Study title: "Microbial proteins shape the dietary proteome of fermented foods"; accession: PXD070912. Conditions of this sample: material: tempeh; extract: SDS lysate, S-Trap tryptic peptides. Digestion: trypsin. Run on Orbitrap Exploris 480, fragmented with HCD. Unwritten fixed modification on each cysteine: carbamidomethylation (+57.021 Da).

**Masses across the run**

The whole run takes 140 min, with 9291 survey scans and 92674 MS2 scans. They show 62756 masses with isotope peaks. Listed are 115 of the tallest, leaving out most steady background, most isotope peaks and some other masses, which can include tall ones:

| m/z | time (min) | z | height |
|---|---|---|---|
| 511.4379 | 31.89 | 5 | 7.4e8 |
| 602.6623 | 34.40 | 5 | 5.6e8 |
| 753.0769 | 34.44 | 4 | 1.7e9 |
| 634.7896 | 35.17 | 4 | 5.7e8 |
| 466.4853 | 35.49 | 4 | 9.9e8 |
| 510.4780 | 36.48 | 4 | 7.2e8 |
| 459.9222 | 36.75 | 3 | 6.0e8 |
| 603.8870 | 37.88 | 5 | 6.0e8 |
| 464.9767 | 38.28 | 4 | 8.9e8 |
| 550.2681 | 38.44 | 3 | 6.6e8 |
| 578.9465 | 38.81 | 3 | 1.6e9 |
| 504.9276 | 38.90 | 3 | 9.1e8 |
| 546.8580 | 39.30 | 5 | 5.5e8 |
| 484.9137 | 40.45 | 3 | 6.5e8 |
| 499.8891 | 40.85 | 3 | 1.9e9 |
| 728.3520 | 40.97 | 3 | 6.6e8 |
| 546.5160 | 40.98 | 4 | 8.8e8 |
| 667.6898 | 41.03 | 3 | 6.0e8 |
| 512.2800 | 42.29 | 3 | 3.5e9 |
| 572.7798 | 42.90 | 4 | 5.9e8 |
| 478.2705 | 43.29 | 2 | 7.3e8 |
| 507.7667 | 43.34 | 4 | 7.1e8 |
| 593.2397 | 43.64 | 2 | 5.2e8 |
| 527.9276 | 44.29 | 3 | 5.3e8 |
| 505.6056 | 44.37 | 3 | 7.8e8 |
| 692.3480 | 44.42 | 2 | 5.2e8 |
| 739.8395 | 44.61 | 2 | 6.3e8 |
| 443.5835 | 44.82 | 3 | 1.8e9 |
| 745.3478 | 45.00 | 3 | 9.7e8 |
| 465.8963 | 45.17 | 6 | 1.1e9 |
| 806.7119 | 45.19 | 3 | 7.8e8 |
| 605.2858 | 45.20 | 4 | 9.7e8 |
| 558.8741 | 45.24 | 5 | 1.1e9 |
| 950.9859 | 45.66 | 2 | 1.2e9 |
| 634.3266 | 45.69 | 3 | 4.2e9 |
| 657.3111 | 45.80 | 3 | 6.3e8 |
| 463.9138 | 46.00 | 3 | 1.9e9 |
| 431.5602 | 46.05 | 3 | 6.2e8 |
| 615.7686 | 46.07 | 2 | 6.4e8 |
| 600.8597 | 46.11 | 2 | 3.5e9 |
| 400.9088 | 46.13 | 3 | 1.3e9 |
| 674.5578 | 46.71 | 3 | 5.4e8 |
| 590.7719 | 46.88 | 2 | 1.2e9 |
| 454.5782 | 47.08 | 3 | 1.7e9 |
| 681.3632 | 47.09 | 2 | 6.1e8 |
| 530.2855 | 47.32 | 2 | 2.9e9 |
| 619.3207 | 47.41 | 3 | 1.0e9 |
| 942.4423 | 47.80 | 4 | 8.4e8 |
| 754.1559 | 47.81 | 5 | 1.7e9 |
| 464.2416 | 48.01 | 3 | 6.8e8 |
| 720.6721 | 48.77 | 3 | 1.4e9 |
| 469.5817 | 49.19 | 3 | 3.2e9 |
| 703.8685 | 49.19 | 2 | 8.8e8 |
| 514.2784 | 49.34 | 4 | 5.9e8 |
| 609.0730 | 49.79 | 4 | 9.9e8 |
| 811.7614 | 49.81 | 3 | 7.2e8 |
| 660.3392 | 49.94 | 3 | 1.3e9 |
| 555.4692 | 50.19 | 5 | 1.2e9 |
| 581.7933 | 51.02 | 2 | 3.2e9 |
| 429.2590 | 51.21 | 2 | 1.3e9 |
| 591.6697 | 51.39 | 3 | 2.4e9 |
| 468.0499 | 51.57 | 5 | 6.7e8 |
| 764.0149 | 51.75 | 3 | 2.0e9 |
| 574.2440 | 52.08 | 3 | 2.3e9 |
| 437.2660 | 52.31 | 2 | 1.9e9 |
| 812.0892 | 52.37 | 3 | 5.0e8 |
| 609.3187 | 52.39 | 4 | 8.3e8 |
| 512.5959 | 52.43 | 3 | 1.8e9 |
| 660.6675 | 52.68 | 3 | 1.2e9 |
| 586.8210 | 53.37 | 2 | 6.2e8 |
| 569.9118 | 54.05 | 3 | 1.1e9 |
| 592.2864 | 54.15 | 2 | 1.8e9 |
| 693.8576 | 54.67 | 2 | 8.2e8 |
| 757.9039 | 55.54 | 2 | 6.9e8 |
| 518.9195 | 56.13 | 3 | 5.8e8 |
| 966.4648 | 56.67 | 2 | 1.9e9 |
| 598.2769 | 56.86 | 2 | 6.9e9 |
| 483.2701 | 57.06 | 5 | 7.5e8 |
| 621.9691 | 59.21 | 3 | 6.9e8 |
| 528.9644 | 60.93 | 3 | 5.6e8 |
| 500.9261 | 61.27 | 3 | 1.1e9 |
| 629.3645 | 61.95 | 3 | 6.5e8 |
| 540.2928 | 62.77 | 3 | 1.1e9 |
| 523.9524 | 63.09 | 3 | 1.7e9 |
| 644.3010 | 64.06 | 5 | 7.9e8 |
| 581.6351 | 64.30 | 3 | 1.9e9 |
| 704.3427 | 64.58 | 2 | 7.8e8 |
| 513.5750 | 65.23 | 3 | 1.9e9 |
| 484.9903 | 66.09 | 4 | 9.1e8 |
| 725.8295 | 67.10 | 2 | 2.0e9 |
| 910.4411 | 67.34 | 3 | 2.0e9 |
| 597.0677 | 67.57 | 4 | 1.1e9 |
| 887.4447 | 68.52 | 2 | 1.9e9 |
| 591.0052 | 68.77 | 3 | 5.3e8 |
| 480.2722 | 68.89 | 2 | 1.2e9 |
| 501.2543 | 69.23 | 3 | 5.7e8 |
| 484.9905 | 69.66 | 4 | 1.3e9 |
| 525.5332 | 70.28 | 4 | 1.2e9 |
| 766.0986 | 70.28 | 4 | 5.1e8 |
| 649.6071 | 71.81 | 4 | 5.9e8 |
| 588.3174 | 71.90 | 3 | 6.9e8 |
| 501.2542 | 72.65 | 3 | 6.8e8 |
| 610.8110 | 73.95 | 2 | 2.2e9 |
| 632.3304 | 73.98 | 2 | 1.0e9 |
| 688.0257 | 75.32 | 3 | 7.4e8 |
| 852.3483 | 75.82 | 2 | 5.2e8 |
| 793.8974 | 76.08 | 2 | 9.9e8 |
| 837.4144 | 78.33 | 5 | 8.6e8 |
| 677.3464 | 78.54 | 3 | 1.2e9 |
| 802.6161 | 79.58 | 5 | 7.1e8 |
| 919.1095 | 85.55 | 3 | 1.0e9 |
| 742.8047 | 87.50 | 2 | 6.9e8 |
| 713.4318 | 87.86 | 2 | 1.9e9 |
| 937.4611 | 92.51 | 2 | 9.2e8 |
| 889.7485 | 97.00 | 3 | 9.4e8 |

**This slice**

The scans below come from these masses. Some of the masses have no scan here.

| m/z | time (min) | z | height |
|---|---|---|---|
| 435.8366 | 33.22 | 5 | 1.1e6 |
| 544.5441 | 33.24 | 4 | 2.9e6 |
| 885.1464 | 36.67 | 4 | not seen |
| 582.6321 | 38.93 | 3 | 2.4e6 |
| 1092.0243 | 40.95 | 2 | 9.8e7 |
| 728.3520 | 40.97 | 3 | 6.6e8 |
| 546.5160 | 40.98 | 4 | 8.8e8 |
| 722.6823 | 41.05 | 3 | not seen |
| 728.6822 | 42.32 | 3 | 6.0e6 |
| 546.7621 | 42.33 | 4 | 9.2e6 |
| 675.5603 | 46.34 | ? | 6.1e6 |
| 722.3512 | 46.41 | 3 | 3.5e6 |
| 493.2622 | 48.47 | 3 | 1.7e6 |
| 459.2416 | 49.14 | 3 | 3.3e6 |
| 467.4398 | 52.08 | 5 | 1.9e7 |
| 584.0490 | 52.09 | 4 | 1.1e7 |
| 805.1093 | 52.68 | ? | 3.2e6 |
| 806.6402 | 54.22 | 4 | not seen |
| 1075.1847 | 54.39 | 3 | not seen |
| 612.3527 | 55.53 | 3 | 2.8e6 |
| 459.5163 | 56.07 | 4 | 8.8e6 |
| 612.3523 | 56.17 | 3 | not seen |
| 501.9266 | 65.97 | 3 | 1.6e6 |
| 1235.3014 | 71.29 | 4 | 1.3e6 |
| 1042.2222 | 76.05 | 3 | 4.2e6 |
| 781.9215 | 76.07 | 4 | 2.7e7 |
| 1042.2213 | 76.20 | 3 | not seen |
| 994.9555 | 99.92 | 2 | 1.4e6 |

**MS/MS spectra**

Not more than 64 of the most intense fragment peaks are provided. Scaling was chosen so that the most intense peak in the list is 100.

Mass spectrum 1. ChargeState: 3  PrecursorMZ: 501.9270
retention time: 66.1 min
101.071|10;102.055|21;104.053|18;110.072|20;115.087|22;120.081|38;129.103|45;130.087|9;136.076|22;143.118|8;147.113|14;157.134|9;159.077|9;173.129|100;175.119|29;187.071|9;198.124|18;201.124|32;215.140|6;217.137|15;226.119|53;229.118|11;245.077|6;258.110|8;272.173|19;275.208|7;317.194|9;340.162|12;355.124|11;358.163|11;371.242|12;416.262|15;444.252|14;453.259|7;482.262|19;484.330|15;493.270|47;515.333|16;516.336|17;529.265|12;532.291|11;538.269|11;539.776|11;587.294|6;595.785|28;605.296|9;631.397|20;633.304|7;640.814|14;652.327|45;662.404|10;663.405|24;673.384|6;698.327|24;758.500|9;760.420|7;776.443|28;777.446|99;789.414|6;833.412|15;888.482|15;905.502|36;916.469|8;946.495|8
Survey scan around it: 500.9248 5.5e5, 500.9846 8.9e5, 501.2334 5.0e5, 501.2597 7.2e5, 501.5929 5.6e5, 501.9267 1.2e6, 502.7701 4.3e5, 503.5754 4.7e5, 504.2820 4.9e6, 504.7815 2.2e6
Peaks accounted for: {"147.113": "y1", "275.208": "y2", "673.384": "y5", "833.412": "y6", "946.495": "y7", "538.269": "y8++", "595.785": "y9++", "652.327": "y10++", "201.124": "b2", "129.103": "y1-H2O", "130.087": "y1-NH3", "198.124": "y3-NH3++", "529.265": "y8-H2O++", "173.129": "a2", "358.163": "internal-LDE", "102.055": "Imm-E", "110.072": "Imm-H", "120.081": "Imm-F"}
Match: SLLDELCNFHKK
Confidence: almost certain, 99%

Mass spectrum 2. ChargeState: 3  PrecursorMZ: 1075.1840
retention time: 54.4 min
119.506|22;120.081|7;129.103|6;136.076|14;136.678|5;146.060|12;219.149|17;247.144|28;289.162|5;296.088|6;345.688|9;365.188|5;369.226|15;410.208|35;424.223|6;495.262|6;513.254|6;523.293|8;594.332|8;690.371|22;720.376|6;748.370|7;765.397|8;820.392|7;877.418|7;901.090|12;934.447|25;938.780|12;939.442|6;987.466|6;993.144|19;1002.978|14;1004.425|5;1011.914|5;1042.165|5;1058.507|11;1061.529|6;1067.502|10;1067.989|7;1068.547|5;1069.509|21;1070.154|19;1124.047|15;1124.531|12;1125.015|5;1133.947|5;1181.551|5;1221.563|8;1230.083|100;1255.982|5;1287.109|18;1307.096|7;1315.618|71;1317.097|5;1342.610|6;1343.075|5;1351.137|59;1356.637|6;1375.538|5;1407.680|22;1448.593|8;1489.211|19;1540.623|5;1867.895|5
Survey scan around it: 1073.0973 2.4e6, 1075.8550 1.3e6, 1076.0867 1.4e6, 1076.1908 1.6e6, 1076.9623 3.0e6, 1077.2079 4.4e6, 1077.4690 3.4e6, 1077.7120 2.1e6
Peaks accounted for: {"289.162": "y3", "513.254": "y5", "1867.895": "y16", "934.447": "y16++", "1002.978": "y17++", "1067.502": "y18++", "1124.047": "y19++", "1181.551": "y20++", "1230.083": "y21++", "1287.109": "y22++", "1315.618": "y23++", "1351.137": "y24++", "1407.680": "y25++", "1489.211": "y26++", "993.144": "y26+++", "1042.165": "y27+++", "247.144": "b2", "410.208": "b3", "523.293": "b4", "594.332": "b5", "765.397": "b7", "877.418": "y15-NH3++", "1058.507": "y18-H2O++", "1221.563": "y21-NH3++", "1307.096": "y23-NH3++", "1342.610": "y24-NH3++", "748.370": "b7-NH3", "219.149": "a2", "1069.509": "prec-NH3+++", "424.223": "internal-FYL", "495.262": "internal-FYLA", "120.081": "Imm-F", "136.076": "Imm-Y"}
Match: VFYLAGNPDIEHPETMQQQQQQKSHGGR
Confidence: highly likely, 90%

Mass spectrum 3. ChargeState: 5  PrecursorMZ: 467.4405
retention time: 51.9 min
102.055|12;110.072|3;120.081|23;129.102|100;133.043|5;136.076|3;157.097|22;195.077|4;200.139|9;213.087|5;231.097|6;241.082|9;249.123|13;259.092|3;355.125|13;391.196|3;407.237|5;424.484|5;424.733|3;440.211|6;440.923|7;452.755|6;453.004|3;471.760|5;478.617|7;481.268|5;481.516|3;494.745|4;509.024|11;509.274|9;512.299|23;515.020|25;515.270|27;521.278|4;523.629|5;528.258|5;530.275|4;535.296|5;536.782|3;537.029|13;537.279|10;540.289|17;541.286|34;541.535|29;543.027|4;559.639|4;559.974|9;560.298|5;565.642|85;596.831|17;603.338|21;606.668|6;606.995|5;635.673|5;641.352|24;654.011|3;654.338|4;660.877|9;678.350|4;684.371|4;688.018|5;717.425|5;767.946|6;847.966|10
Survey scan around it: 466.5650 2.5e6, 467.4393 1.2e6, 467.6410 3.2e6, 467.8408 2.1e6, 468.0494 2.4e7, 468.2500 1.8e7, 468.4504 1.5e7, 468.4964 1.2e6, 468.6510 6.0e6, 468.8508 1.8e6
Peaks accounted for: {"391.196": "y3", "528.258": "y4", "494.745": "y8++", "530.275": "y9++", "515.270": "y14+++", "654.011": "y17+++", "249.123": "a2", "102.055": "Imm-E", "110.072": "Imm-H", "120.081": "Imm-F", "136.076": "Imm-Y"}
Match: FEPPRYEAGVKAPSIYHSER
Confidence: highly likely, 90%

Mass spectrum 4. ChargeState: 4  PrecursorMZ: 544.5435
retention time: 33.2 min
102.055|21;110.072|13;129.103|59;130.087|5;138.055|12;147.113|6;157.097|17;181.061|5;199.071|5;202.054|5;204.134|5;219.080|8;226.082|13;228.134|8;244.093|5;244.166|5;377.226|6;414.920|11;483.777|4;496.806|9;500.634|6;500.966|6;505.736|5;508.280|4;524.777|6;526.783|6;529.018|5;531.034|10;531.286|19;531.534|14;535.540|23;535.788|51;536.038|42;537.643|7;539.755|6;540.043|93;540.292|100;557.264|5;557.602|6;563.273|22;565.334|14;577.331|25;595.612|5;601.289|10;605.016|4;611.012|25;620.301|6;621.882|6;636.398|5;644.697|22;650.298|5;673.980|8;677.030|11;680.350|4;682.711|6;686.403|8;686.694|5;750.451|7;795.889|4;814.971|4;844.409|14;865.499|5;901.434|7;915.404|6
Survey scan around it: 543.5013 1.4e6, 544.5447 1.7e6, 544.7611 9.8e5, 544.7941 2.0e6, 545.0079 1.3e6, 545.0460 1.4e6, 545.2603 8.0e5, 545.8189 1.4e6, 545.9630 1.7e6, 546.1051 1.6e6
Peaks accounted for: {"147.113": "y1", "244.166": "y2", "636.398": "y5", "496.806": "y8++", "565.334": "y9++", "377.226": "y9+++", "621.882": "y10++", "414.920": "y10+++", "686.403": "y11++", "750.451": "y12++", "500.634": "y12+++", "814.971": "y13++", "865.499": "y14++", "577.331": "y14+++", "611.012": "y15+++", "644.697": "y16+++", "483.777": "y16++++", "682.711": "y17+++", "244.093": "b2", "677.030": "b17+++", "129.103": "y1-H2O", "130.087": "y1-NH3", "226.082": "b2-H2O", "915.404": "b8-H2O", "102.055": "a1", "540.043": "prec-H2O++++", "540.292": "prec-NH3++++", "110.072": "Imm-H", "500.966": "y12+++ isotope"}
Match: ENTTTEKEIHVEKHRVPK
Confidence: almost certain, 99%

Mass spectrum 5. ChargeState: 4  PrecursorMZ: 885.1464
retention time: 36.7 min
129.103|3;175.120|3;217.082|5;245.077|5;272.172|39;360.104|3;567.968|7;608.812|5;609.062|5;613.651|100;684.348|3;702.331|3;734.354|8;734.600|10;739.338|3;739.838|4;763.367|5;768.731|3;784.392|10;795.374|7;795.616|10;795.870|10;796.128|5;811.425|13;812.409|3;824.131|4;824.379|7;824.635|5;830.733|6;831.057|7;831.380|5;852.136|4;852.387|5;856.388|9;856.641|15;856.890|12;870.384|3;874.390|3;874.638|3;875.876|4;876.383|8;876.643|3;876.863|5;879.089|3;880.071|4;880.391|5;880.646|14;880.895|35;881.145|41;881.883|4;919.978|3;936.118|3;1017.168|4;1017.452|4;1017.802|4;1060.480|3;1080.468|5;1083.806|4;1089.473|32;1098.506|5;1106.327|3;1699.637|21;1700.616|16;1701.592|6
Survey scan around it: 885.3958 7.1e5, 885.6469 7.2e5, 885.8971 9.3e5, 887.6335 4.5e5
Peaks accounted for: {"175.120": "y1", "272.172": "y2", "567.968": "y14+++", "919.978": "y15++", "613.651": "y15+++", "684.348": "y17+++", "768.731": "y19+++", "811.425": "y20+++", "1017.168": "y25+++", "795.374": "y26++++", "1098.506": "y27+++", "824.131": "y27++++", "856.388": "y28++++", "245.077": "b2", "360.104": "b3", "1106.327": "b9", "1699.637": "b14", "1089.473": "b27+++", "217.082": "a2", "880.646": "prec-H2O++++", "880.895": "prec-NH3++++", "824.379": "y27++++ isotope", "824.635": "y27++++ 2nd isotope", "856.641": "y28++++ isotope", "856.890": "y28++++ 2nd isotope", "881.145": "prec-NH3++++ isotope"}
Match: DEDEDEEEDQPRPDHPPQRPSRPEQQEPR
Confidence: highly likely, 85%
Competing matches: none of these - less likely, 15%

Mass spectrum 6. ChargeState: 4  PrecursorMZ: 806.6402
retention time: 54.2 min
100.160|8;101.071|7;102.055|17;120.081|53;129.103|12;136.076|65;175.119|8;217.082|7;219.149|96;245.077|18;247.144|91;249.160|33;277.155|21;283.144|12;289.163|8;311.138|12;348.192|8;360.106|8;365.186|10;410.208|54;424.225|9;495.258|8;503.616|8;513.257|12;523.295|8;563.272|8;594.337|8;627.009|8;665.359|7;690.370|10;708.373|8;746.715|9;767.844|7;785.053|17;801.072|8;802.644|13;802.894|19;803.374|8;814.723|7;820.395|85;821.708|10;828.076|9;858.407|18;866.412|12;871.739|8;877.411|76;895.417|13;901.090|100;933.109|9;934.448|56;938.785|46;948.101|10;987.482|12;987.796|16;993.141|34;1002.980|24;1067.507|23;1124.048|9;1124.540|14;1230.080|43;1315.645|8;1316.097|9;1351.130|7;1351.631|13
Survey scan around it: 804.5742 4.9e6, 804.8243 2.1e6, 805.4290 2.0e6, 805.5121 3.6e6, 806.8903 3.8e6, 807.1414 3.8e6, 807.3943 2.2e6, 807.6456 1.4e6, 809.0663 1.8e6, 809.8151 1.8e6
Same neutral mass as scan 2, in a different charge state and at about the same time. The peaks in common include scan 2's y5, y16++, y17++, y18++, y19++, y21++, y24++ and y26+++.
Peaks accounted for: {"175.119": "y1", "289.163": "y3", "513.257": "y5", "934.448": "y16++", "1002.980": "y17++", "1067.507": "y18++", "1124.048": "y19++", "1230.080": "y21++", "820.395": "y21+++", "858.407": "y22+++", "877.411": "y23+++", "1351.130": "y24++", "901.090": "y24+++", "938.785": "y25+++", "993.141": "y26+++", "247.144": "b2", "410.208": "b3", "523.295": "b4", "594.337": "b5", "219.149": "a2", "249.160": "internal-YL-CO", "277.155": "internal-YL", "283.144": "internal-FY-CO", "311.138": "internal-FY", "348.192": "internal-YLA", "424.225": "internal-FYL", "495.258": "internal-FYLA", "101.071": "Imm-Q", "102.055": "Imm-E", "120.081": "Imm-F", "136.076": "Imm-Y", "1124.540": "y19++ isotope", "1351.631": "y24++ isotope"}
Match: VFYLAGNPDIEHPETMQQQQQQKSHGGR
Confidence: highly likely, 90%

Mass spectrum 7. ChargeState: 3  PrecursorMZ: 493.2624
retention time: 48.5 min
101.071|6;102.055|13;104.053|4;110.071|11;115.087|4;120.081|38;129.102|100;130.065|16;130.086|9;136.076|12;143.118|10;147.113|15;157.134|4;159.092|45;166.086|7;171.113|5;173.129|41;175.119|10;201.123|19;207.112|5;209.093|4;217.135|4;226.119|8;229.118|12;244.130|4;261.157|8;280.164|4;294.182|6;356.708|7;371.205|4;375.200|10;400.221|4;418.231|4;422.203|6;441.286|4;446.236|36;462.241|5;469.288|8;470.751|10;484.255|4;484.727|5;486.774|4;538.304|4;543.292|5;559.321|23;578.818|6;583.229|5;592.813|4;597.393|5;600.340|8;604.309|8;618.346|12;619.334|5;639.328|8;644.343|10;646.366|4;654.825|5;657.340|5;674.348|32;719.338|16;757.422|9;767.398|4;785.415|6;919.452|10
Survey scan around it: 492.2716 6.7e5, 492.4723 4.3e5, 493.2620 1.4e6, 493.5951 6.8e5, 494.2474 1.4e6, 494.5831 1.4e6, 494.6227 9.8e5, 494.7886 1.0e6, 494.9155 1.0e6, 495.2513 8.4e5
Peaks accounted for: {"147.113": "y1", "261.157": "y2", "375.200": "y3", "446.236": "y4", "559.321": "y5", "280.164": "y5++", "674.348": "y6", "639.328": "y11++", "201.123": "b2", "618.346": "b6", "919.452": "b8", "129.102": "y1-H2O", "130.086": "y1-NH3", "244.130": "y2-NH3", "422.203": "y7-NH3++", "600.340": "b6-H2O", "173.129": "a2", "229.118": "internal-DL", "418.231": "internal-KTTS", "159.092": "Imm-W"}
Match: SIKTTSWDLANNK
Confidence: almost certain, 99%

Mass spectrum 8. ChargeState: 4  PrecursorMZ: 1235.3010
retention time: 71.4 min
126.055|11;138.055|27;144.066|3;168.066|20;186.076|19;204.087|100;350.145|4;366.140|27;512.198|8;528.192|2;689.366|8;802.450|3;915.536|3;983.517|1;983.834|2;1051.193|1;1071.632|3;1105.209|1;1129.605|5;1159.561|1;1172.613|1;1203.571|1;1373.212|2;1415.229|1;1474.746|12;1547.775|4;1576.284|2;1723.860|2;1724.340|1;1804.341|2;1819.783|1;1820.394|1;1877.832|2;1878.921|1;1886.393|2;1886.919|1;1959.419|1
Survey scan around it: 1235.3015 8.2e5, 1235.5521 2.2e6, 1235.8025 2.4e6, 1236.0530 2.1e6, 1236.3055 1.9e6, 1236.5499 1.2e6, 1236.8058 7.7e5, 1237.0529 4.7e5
Peaks accounted for: no ion series assigned
Match: no confident match

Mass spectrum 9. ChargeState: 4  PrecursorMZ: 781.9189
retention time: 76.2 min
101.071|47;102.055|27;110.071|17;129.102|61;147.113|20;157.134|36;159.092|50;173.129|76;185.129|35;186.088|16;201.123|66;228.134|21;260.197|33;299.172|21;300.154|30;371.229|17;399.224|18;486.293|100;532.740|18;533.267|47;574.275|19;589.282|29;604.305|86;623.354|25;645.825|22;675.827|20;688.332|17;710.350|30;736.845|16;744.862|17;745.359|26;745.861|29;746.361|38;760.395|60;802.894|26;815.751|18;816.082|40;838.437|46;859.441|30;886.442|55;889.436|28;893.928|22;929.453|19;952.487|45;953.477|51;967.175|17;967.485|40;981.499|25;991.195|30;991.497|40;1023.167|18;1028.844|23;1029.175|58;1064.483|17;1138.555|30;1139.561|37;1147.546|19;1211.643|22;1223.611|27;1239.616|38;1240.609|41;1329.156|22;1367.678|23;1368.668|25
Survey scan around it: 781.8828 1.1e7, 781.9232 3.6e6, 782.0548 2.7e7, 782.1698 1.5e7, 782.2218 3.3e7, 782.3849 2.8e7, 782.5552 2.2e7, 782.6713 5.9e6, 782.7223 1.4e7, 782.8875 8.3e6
Peaks accounted for: {"533.267": "y5", "604.305": "y6", "760.395": "y8", "889.436": "y9", "744.862": "y15++", "185.129": "b2", "300.154": "b3", "399.224": "b4", "1211.643": "b25++", "157.134": "a2", "371.229": "a4", "101.071": "Imm-Q", "102.055": "Imm-E", "745.359": "y15++ isotope", "745.861": "y15++ 2nd isotope", "746.361": "y15++ 3rd isotope"}
Match: LADVLTGATAKLPADKAATLQDAEGVASAEAR
Confidence: highly likely, 90%

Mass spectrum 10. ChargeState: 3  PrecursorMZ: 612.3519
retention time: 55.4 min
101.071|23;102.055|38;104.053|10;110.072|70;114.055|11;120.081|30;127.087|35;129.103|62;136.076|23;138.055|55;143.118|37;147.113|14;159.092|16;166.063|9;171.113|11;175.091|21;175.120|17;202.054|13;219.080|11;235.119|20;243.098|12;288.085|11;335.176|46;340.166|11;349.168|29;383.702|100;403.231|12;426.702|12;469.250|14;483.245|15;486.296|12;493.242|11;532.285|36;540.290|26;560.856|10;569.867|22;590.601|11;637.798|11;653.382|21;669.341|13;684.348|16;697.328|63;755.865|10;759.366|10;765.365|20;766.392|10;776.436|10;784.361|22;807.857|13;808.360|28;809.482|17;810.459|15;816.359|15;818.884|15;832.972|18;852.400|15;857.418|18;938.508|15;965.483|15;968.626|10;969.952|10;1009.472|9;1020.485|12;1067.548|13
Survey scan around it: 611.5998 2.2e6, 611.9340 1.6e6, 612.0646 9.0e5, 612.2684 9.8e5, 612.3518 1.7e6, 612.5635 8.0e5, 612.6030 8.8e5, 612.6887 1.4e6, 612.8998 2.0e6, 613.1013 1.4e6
Peaks accounted for: {"147.113": "y1", "175.091": "y3++", "697.328": "y7", "938.508": "y9", "1067.548": "y10", "776.436": "y14++", "832.972": "y15++", "171.113": "b2", "569.867": "b10++", "129.103": "y1-H2O", "340.166": "y7-H2O++", "560.856": "b10-H2O++", "143.118": "a2", "102.055": "Imm-E", "110.072": "Imm-H"}
Match: GILDKIKEKLPGGHSDK
Confidence: highly likely, 90%

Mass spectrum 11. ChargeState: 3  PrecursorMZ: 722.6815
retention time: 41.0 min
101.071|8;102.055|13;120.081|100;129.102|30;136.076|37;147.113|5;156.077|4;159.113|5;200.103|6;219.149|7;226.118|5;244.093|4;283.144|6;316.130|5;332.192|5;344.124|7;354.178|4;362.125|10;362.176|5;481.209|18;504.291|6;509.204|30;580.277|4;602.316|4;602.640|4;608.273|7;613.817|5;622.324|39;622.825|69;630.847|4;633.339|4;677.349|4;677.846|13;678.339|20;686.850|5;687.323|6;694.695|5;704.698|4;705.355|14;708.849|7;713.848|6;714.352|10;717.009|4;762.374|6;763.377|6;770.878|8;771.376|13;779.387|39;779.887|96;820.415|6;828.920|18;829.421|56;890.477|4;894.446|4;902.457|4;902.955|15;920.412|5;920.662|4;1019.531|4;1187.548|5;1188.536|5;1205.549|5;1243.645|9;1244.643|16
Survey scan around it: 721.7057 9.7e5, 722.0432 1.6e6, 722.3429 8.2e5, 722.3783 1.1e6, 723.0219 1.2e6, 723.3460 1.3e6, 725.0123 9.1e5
Peaks accounted for: no ion series assigned
Match: none found

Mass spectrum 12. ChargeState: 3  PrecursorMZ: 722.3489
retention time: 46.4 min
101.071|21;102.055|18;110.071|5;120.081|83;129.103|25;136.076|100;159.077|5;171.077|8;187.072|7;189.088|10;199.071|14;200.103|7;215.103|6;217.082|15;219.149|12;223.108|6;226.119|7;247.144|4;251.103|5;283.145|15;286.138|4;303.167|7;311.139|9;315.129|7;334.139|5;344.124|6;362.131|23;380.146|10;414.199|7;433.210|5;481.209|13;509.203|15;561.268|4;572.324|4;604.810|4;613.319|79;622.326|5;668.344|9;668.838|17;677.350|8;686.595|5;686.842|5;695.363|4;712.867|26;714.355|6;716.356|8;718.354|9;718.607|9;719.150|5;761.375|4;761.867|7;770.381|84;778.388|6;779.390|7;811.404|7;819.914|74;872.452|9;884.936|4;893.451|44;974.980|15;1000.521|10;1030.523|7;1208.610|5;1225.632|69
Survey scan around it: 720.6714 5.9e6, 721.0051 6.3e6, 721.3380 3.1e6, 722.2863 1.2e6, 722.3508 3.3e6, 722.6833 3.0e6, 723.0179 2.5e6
Peaks accounted for: no ion series assigned
Match: no reliable match

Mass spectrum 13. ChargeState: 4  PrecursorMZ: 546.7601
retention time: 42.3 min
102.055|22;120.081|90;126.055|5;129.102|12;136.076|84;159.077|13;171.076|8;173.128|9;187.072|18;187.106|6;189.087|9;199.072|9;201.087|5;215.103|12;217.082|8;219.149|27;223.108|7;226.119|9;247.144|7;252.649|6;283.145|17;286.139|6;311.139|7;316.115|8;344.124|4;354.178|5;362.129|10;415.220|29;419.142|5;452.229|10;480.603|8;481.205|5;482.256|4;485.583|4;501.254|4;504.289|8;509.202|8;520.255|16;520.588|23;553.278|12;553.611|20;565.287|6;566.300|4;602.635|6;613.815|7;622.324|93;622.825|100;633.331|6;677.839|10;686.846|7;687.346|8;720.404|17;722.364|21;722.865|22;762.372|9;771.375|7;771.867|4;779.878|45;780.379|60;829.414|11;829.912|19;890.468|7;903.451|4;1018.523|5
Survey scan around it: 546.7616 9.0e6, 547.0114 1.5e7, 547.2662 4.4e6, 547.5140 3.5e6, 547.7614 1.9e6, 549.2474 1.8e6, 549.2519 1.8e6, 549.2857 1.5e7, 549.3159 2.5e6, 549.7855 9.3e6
Peaks accounted for: {"504.289": "y5", "252.649": "y5++", "633.331": "y6", "762.372": "y7", "890.468": "y8", "1018.523": "y9", "622.324": "y11++", "415.220": "y11+++", "686.846": "y12++", "722.364": "y13++", "779.878": "y14++", "520.255": "y14+++", "829.414": "y15++", "553.278": "y15+++", "217.082": "b2", "501.254": "y9-NH3++", "565.287": "y10-NH3++", "613.815": "y11-NH3++", "677.839": "y12-H2O++", "199.072": "b2-H2O", "509.202": "b4-H2O", "102.055": "a1", "189.087": "a2", "159.077": "internal-DA-CO", "187.072": "internal-DA", "187.106": "internal-VD-CO", "201.087": "internal-AQ[Deamidated]", "215.103": "internal-VD", "219.149": "internal-FV-CO", "226.119": "internal-PQ", "247.144": "internal-FV", "283.145": "internal-YF-CO", "286.139": "internal-VDA", "311.139": "internal-YF", "316.115": "internal-DAQ[Deamidated]", "354.178": "internal-PQQ", "120.081": "Imm-F", "136.076": "Imm-Y", "520.588": "y14+++ isotope", "553.611": "y15+++ isotope", "622.825": "y11++ isotope", "687.346": "y12++ isotope", "722.865": "y13++ isotope", "780.379": "y14++ isotope", "829.912": "y15++ isotope"}
Match: ESYFVDAQ[Deamidated]PQQKEEGSKGR
Confidence: more likely than not, 80%
Competing matches: ESYFVDAQPQ[Deamidated]QKEEGSKGR - less likely, 15%

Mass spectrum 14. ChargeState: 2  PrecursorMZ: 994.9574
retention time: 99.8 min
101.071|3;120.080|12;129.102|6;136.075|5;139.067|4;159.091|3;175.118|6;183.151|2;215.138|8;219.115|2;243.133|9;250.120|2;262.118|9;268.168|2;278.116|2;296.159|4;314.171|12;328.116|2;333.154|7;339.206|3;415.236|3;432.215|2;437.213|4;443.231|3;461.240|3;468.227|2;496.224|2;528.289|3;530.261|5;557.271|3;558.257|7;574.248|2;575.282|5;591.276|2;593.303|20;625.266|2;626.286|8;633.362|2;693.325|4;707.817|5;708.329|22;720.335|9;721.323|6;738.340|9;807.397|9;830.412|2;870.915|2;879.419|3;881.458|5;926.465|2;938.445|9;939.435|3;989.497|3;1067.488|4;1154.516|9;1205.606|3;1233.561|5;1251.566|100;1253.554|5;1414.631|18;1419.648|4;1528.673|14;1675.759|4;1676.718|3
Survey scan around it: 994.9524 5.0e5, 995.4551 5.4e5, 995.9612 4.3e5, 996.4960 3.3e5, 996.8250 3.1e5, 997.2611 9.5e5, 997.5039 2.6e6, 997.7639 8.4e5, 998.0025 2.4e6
Peaks accounted for: {"175.118": "y1", "437.213": "y3", "593.303": "y5", "708.329": "y6", "807.397": "y7", "938.445": "y8", "1067.488": "y9", "1154.516": "y10", "1251.566": "y11", "626.286": "y11++", "1414.631": "y12", "707.817": "y12++", "1528.673": "y13", "243.133": "b2", "314.171": "b3", "461.240": "b4", "575.282": "b5", "738.340": "b6", "1233.561": "y11-H2O", "296.159": "b3-H2O", "443.231": "b4-H2O", "557.271": "b5-H2O", "558.257": "b5-NH3", "720.335": "b6-H2O", "721.323": "b6-NH3", "215.138": "a2", "262.118": "internal-FN", "333.154": "internal-AFN", "120.080": "Imm-F", "136.075": "Imm-Y"}
Match: ELAFNYPSEMVN[Deamidated]GVFDR
Confidence: almost certain, 99%

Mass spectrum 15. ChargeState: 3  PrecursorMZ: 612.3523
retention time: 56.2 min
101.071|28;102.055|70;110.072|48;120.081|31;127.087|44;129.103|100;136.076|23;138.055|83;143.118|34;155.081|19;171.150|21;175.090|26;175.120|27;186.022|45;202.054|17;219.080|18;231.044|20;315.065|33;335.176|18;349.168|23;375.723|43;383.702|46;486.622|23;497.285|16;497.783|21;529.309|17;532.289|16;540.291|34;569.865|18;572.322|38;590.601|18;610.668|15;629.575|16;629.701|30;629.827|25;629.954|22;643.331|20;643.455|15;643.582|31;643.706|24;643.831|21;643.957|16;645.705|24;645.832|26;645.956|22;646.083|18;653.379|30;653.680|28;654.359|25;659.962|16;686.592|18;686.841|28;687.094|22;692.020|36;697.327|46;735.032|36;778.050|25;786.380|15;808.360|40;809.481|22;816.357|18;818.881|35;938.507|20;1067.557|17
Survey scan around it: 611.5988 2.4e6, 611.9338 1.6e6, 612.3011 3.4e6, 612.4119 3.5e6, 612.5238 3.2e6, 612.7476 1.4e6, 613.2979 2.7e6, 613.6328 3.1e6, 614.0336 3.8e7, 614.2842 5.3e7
The same precursor as scan 10. Recurring here: scan 10's b10++, y3++, y7, y9 and y10.
Peaks accounted for: {"349.168": "y3", "175.090": "y3++", "697.327": "y7", "938.507": "y9", "1067.557": "y10", "569.865": "b10++", "129.103": "y1-H2O", "143.118": "a2", "102.055": "Imm-E", "110.072": "Imm-H"}
Match: GILDKIKEKLPGGHSDK
Confidence: highly likely, 90%

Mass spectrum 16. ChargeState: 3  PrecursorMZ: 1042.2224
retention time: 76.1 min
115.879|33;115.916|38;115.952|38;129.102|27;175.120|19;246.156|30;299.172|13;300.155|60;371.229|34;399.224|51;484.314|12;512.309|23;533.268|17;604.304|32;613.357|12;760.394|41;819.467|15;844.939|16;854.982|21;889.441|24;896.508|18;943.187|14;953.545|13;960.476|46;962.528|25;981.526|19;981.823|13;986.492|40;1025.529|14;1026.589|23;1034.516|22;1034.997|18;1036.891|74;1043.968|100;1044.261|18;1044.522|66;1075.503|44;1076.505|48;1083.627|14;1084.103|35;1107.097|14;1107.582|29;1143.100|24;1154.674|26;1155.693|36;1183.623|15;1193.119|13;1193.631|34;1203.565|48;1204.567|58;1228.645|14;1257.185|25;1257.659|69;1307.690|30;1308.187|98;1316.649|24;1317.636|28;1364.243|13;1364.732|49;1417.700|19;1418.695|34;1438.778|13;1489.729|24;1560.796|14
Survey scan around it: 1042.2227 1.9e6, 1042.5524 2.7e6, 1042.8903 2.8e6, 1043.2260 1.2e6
Same neutral mass as scan 9, at another charge and at about the same time. Shared peaks include scan 9's b3, b4, y5, y6, y8 and y9.
Peaks accounted for: {"175.120": "y1", "246.156": "y2", "533.268": "y5", "604.304": "y6", "760.394": "y8", "889.441": "y9", "960.476": "y10", "1075.503": "y11", "1203.565": "y12", "1316.649": "y13", "1417.700": "y14", "300.155": "b3", "399.224": "b4", "512.309": "b5", "613.357": "b6", "1154.674": "b12", "1183.623": "y24-H2O++", "371.229": "a4", "484.314": "a5", "1076.505": "y11 isotope", "1204.567": "y12 isotope"}
Match: LADVLTGATAKLPADKAATLQDAEGVASAEAR
Confidence: almost certain, 99%

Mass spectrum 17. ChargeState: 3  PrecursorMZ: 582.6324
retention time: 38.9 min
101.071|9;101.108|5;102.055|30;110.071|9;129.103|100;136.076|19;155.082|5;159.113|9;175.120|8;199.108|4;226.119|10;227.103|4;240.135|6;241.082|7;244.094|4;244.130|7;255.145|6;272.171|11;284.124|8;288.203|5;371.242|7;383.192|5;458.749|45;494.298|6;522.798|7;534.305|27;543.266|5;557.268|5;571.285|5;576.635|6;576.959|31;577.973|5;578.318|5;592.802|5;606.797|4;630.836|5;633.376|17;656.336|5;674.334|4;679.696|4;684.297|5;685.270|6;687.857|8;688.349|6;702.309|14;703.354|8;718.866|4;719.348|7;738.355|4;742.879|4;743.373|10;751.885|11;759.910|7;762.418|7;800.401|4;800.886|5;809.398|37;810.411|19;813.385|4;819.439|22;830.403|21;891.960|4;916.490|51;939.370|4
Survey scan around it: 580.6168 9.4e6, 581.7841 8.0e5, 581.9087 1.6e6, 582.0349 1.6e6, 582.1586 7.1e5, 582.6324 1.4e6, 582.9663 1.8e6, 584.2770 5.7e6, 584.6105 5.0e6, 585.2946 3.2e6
Peaks accounted for: {"175.120": "y1", "272.171": "y2", "371.242": "y3", "534.305": "y4", "633.376": "y5", "762.418": "y6", "819.439": "y7", "916.490": "y8", "458.749": "y8++", "522.798": "y9++", "630.836": "y11++", "687.857": "y12++", "751.885": "y13++", "809.398": "y14++", "244.130": "b2", "702.309": "b6", "830.403": "b7", "557.268": "b10++", "606.797": "b11++", "255.145": "y2-NH3", "578.318": "y10-H2O++", "742.879": "y13-H2O++", "743.373": "y13-NH3++", "800.401": "y14-H2O++", "800.886": "y14-NH3++", "226.119": "b2-H2O", "227.103": "b2-NH3", "684.297": "b6-H2O", "813.385": "b7-NH3", "101.108": "a1", "576.635": "prec-H2O+++", "576.959": "prec-NH3+++", "155.082": "internal-PG", "244.094": "internal-DQ", "284.124": "internal-PGE", "383.192": "internal-PGEV", "101.071": "Imm-Q", "102.055": "Imm-E", "136.076": "Imm-Y"}
Match: KDQNSEKPGEVYVPR
Confidence: almost certain, 99%

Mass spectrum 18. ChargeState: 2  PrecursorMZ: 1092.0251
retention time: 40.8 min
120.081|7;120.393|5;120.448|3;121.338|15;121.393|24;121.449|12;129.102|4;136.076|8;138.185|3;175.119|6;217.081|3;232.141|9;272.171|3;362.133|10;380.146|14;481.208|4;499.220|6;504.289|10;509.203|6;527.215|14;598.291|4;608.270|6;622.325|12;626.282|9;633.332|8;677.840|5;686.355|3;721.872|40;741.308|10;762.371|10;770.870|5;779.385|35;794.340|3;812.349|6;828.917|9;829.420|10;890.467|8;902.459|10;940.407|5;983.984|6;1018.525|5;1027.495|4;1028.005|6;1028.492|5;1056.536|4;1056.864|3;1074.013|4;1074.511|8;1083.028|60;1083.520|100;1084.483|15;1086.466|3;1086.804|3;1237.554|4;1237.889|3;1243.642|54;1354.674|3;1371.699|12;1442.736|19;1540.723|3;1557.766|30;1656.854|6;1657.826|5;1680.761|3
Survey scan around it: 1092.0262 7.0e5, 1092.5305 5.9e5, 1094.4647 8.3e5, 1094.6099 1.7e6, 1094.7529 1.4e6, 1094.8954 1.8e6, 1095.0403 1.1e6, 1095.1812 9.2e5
Peaks accounted for: {"175.119": "y1", "232.141": "y2", "504.289": "y5", "633.332": "y6", "762.371": "y7", "890.467": "y8", "1018.525": "y9", "1243.642": "y11", "622.325": "y11++", "1371.699": "y12", "686.355": "y12++", "1442.736": "y13", "721.872": "y13++", "1557.766": "y14", "779.385": "y14++", "828.917": "y15++", "902.459": "y16++", "983.984": "y17++", "1027.495": "y18++", "217.081": "b2", "380.146": "b3", "527.215": "b4", "626.282": "b5", "741.308": "b6", "812.349": "b7", "940.407": "b8", "1354.674": "y12-NH3", "677.840": "y12-NH3++", "1540.723": "y14-NH3", "770.870": "y14-NH3++", "362.133": "b3-H2O", "509.203": "b4-H2O", "608.270": "b5-H2O", "794.340": "b7-H2O", "499.220": "a4", "598.291": "a5", "1083.028": "prec-H2O++", "1083.520": "prec-NH3++", "120.081": "Imm-F", "136.076": "Imm-Y", "829.420": "y15++ isotope", "1028.005": "y18++ isotope"}
Match: ESYFVDAQPQQKEEGSKGR
Confidence: almost certain, 99%

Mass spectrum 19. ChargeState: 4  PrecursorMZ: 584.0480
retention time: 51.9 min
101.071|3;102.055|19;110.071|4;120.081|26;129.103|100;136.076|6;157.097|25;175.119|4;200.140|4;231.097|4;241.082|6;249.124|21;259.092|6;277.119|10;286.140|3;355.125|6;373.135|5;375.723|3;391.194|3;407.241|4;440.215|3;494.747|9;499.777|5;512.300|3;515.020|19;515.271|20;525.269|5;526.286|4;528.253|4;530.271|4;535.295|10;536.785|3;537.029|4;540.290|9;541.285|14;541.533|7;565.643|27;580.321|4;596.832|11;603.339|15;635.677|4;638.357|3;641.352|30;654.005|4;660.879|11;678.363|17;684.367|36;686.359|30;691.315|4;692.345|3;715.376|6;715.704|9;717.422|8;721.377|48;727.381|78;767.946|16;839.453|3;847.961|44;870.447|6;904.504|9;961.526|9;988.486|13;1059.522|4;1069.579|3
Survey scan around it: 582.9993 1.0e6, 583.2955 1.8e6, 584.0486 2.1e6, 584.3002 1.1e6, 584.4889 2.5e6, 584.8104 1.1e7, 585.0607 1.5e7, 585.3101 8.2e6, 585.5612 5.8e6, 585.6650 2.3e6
The same neutral mass as scan 3, in a different charge state and at about the same time. The peaks in common include that scan's y3, y4, y8++, y9++, y14+++ and y17+++.
Peaks accounted for: {"175.119": "y1", "391.194": "y3", "528.253": "y4", "691.315": "y5", "988.486": "y8", "494.747": "y8++", "1059.522": "y9", "530.271": "y9++", "515.271": "y14+++", "654.005": "y17+++", "686.359": "y18+++", "515.020": "y18++++", "277.119": "b2", "249.124": "a2", "102.055": "Imm-E", "110.071": "Imm-H", "120.081": "Imm-F", "136.076": "Imm-Y"}
Match: FEPPRYEAGVKAPSIYHSER
Confidence: highly likely, 90%

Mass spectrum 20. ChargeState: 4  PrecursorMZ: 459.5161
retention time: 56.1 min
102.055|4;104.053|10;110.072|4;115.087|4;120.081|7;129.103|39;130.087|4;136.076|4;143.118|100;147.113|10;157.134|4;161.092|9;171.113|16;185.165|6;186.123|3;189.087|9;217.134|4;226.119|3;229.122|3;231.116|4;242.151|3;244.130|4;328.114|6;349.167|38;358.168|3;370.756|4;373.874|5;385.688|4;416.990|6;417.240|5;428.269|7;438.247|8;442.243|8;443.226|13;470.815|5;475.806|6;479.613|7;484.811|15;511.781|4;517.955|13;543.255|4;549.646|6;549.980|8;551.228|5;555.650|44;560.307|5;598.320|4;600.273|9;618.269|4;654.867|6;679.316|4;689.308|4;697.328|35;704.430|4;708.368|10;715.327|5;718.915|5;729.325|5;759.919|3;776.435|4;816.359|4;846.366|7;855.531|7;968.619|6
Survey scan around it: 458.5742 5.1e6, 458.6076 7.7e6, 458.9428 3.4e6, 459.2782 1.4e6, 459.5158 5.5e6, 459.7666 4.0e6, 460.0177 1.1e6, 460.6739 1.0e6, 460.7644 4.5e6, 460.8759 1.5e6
The same neutral mass as scan 10, in a different charge state. Recurring here: scan 10's b2, y1, y7 and y14++.
Peaks accounted for: {"147.113": "y1", "543.255": "y5", "600.273": "y6", "697.328": "y7", "654.867": "y12++", "718.915": "y13++", "479.613": "y13+++", "776.435": "y14++", "517.955": "y14+++", "555.650": "y15+++", "416.990": "y15++++", "171.113": "b2", "129.103": "y1-H2O", "130.087": "y1-NH3", "244.130": "y2-H2O", "679.316": "y7-H2O", "143.118": "a2", "102.055": "Imm-E", "110.072": "Imm-H", "417.240": "y15++++ isotope"}
Match: GILDKIKEKLPGGHSDK
Confidence: almost certain, 98%

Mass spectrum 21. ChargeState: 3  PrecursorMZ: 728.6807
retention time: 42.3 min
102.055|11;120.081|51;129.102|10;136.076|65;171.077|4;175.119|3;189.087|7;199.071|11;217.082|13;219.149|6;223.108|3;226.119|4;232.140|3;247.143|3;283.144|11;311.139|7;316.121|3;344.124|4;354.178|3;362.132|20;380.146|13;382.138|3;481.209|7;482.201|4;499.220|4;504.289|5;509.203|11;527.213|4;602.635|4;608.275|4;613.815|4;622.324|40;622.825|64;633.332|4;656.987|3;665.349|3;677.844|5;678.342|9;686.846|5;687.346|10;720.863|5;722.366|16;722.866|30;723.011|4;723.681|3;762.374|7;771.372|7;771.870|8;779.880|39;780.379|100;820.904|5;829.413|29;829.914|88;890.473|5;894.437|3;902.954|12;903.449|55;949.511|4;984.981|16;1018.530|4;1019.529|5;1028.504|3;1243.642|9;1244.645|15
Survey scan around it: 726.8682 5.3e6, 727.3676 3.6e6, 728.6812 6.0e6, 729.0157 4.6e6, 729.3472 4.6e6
Relative to scan 18, this peptide measures about 0.98 Da heavier. The peaks in common include scan 18's y2, y5, y6, y7, y8, y9, y11 and y11++. Shifted by that mass, divided by the ion's charge: scan 18's y12++ to 686.846, y13++ to 722.366, y14++ to 779.880, y15++ to 829.413, y16++ to 902.954.
Peaks accounted for: {"175.119": "y1", "232.140": "y2", "504.289": "y5", "633.332": "y6", "762.374": "y7", "890.473": "y8", "1018.530": "y9", "1243.642": "y11", "622.324": "y11++", "686.846": "y12++", "722.366": "y13++", "779.880": "y14++", "829.413": "y15++", "902.954": "y16++", "217.082": "b2", "380.146": "b3", "527.213": "b4", "613.815": "y11-NH3++", "677.844": "y12-H2O++", "820.904": "y15-NH3++", "894.437": "y16-NH3++", "199.071": "b2-H2O", "362.132": "b3-H2O", "509.203": "b4-H2O", "608.275": "b5-H2O", "102.055": "a1", "189.087": "a2", "499.220": "a4", "723.011": "prec-NH3+++", "219.149": "internal-FV-CO", "226.119": "internal-PQ", "247.143": "internal-FV", "283.144": "internal-YF-CO", "311.139": "internal-YF", "354.178": "internal-PQQ", "120.081": "Imm-F", "136.076": "Imm-Y"}
Match: ESYFVDAQ[Deamidated]PQQKEEGSKGR
Confidence: highly likely, 85%
Competing matches: ESYFVDAQPQ[Deamidated]QKEEGSKGR - less likely, 10%

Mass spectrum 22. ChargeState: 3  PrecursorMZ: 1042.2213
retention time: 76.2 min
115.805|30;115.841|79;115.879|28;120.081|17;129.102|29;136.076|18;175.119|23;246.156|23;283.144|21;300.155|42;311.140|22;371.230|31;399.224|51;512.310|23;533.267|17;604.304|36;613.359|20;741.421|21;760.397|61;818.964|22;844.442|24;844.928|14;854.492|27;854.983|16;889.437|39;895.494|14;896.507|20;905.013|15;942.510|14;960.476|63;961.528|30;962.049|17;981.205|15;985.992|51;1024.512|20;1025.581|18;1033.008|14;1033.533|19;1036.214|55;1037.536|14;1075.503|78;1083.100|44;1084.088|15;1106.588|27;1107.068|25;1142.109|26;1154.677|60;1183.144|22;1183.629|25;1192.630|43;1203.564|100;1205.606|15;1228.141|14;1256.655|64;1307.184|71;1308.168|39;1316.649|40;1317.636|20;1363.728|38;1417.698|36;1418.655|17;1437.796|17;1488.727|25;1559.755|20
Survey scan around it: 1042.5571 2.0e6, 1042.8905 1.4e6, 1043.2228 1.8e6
The same precursor as scan 16 and at about the same time. The peaks in common include scan 16's y6, y8, y9, y10, y11, y12, y13 and y14.
Peaks accounted for: {"175.119": "y1", "246.156": "y2", "533.267": "y5", "604.304": "y6", "760.397": "y8", "889.437": "y9", "960.476": "y10", "1075.503": "y11", "1203.564": "y12", "1316.649": "y13", "1417.698": "y14", "1488.727": "y15", "1559.755": "y16", "844.442": "y17++", "985.992": "y20++", "1106.588": "y22++", "1142.109": "y23++", "1192.630": "y24++", "1228.141": "y25++", "1256.655": "y26++", "1307.184": "y27++", "1363.728": "y28++", "942.510": "y29+++", "300.155": "b3", "399.224": "b4", "512.310": "b5", "613.359": "b6", "741.421": "b8", "1154.677": "b12", "1437.796": "b15", "818.964": "b17++", "854.492": "b18++", "905.013": "b19++", "1025.581": "b21++", "1083.100": "b22++", "1183.144": "b24++", "1033.533": "y21-H2O++", "1183.629": "y24-H2O++", "895.494": "b10-H2O", "896.507": "b19-NH3++", "371.230": "a4", "1036.214": "prec-H2O+++"}
Match: LADVLTGATAKLPADKAATLQDAEGVASAEAR
Confidence: almost certain, 99%

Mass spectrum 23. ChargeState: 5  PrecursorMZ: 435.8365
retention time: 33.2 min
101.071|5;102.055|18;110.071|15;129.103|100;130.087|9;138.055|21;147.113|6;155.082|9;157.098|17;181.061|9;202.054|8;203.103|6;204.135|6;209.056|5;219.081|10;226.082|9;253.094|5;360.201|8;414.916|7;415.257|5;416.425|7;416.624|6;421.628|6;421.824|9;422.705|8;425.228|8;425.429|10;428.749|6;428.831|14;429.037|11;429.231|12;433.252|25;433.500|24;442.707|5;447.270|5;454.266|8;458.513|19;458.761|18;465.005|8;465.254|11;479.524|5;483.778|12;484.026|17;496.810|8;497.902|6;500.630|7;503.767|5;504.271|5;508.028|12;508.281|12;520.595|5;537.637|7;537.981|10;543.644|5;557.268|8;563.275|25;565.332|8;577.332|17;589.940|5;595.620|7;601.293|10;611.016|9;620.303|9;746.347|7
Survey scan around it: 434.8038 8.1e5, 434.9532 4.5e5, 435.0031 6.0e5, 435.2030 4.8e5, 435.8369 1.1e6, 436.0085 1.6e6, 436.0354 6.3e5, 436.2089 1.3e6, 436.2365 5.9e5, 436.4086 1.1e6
The same neutral mass as scan 4, at another charge and at about the same time. Recurring here: scan 4's y1, y8++, y9++, y10+++, y12+++, y14+++ and y15+++.
Peaks accounted for: {"147.113": "y1", "447.270": "y7++", "496.810": "y8++", "565.332": "y9++", "414.916": "y10+++", "500.630": "y12+++", "543.644": "y13+++", "577.332": "y14+++", "611.016": "y15+++", "129.103": "y1-H2O", "130.087": "y1-NH3", "226.082": "b2-H2O", "102.055": "a1", "110.071": "Imm-H"}
Match: ENTTTEKEIHVEKHRVPK
Confidence: almost certain, 99%

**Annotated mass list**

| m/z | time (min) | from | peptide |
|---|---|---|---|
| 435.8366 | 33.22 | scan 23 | ENTTTEKEIHVEKHRVPK |
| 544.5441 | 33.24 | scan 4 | ENTTTEKEIHVEKHRVPK |
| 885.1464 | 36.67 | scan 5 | DEDEDEEEDQPRPDHPPQRPSRPEQQEPR |
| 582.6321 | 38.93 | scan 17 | KDQNSEKPGEVYVPR |
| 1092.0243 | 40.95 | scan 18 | ESYFVDAQPQQKEEGSKGR |
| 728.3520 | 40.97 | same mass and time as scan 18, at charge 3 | ESYFVDAQPQQKEEGSKGR |
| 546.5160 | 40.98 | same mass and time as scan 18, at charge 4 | ESYFVDAQPQQKEEGSKGR |
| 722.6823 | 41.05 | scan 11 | not assigned |
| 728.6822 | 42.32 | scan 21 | ESYFVDAQ[Deamidated]PQQKEEGSKGR (site uncertain) |
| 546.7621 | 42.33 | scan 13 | ESYFVDAQ[Deamidated]PQQKEEGSKGR (site uncertain) |
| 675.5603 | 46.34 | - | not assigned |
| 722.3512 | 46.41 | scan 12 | not assigned |
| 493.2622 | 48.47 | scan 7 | SIKTTSWDLANNK |
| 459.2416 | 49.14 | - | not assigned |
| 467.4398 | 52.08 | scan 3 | FEPPRYEAGVKAPSIYHSER |
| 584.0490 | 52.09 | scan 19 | FEPPRYEAGVKAPSIYHSER |
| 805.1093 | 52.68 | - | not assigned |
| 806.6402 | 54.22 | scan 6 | VFYLAGNPDIEHPETMQQQQQQKSHGGR |
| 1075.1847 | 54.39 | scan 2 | VFYLAGNPDIEHPETMQQQQQQKSHGGR |
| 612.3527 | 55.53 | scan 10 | GILDKIKEKLPGGHSDK |
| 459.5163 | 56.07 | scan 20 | GILDKIKEKLPGGHSDK |
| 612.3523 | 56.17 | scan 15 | GILDKIKEKLPGGHSDK |
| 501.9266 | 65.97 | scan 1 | SLLDELCNFHKK |
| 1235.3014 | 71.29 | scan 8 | not assigned |
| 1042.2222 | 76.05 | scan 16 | LADVLTGATAKLPADKAATLQDAEGVASAEAR |
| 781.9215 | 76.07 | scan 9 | LADVLTGATAKLPADKAATLQDAEGVASAEAR |
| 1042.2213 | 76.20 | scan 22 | LADVLTGATAKLPADKAATLQDAEGVASAEAR |
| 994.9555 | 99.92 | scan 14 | ELAFNYPSEMVN[Deamidated]GVFDR |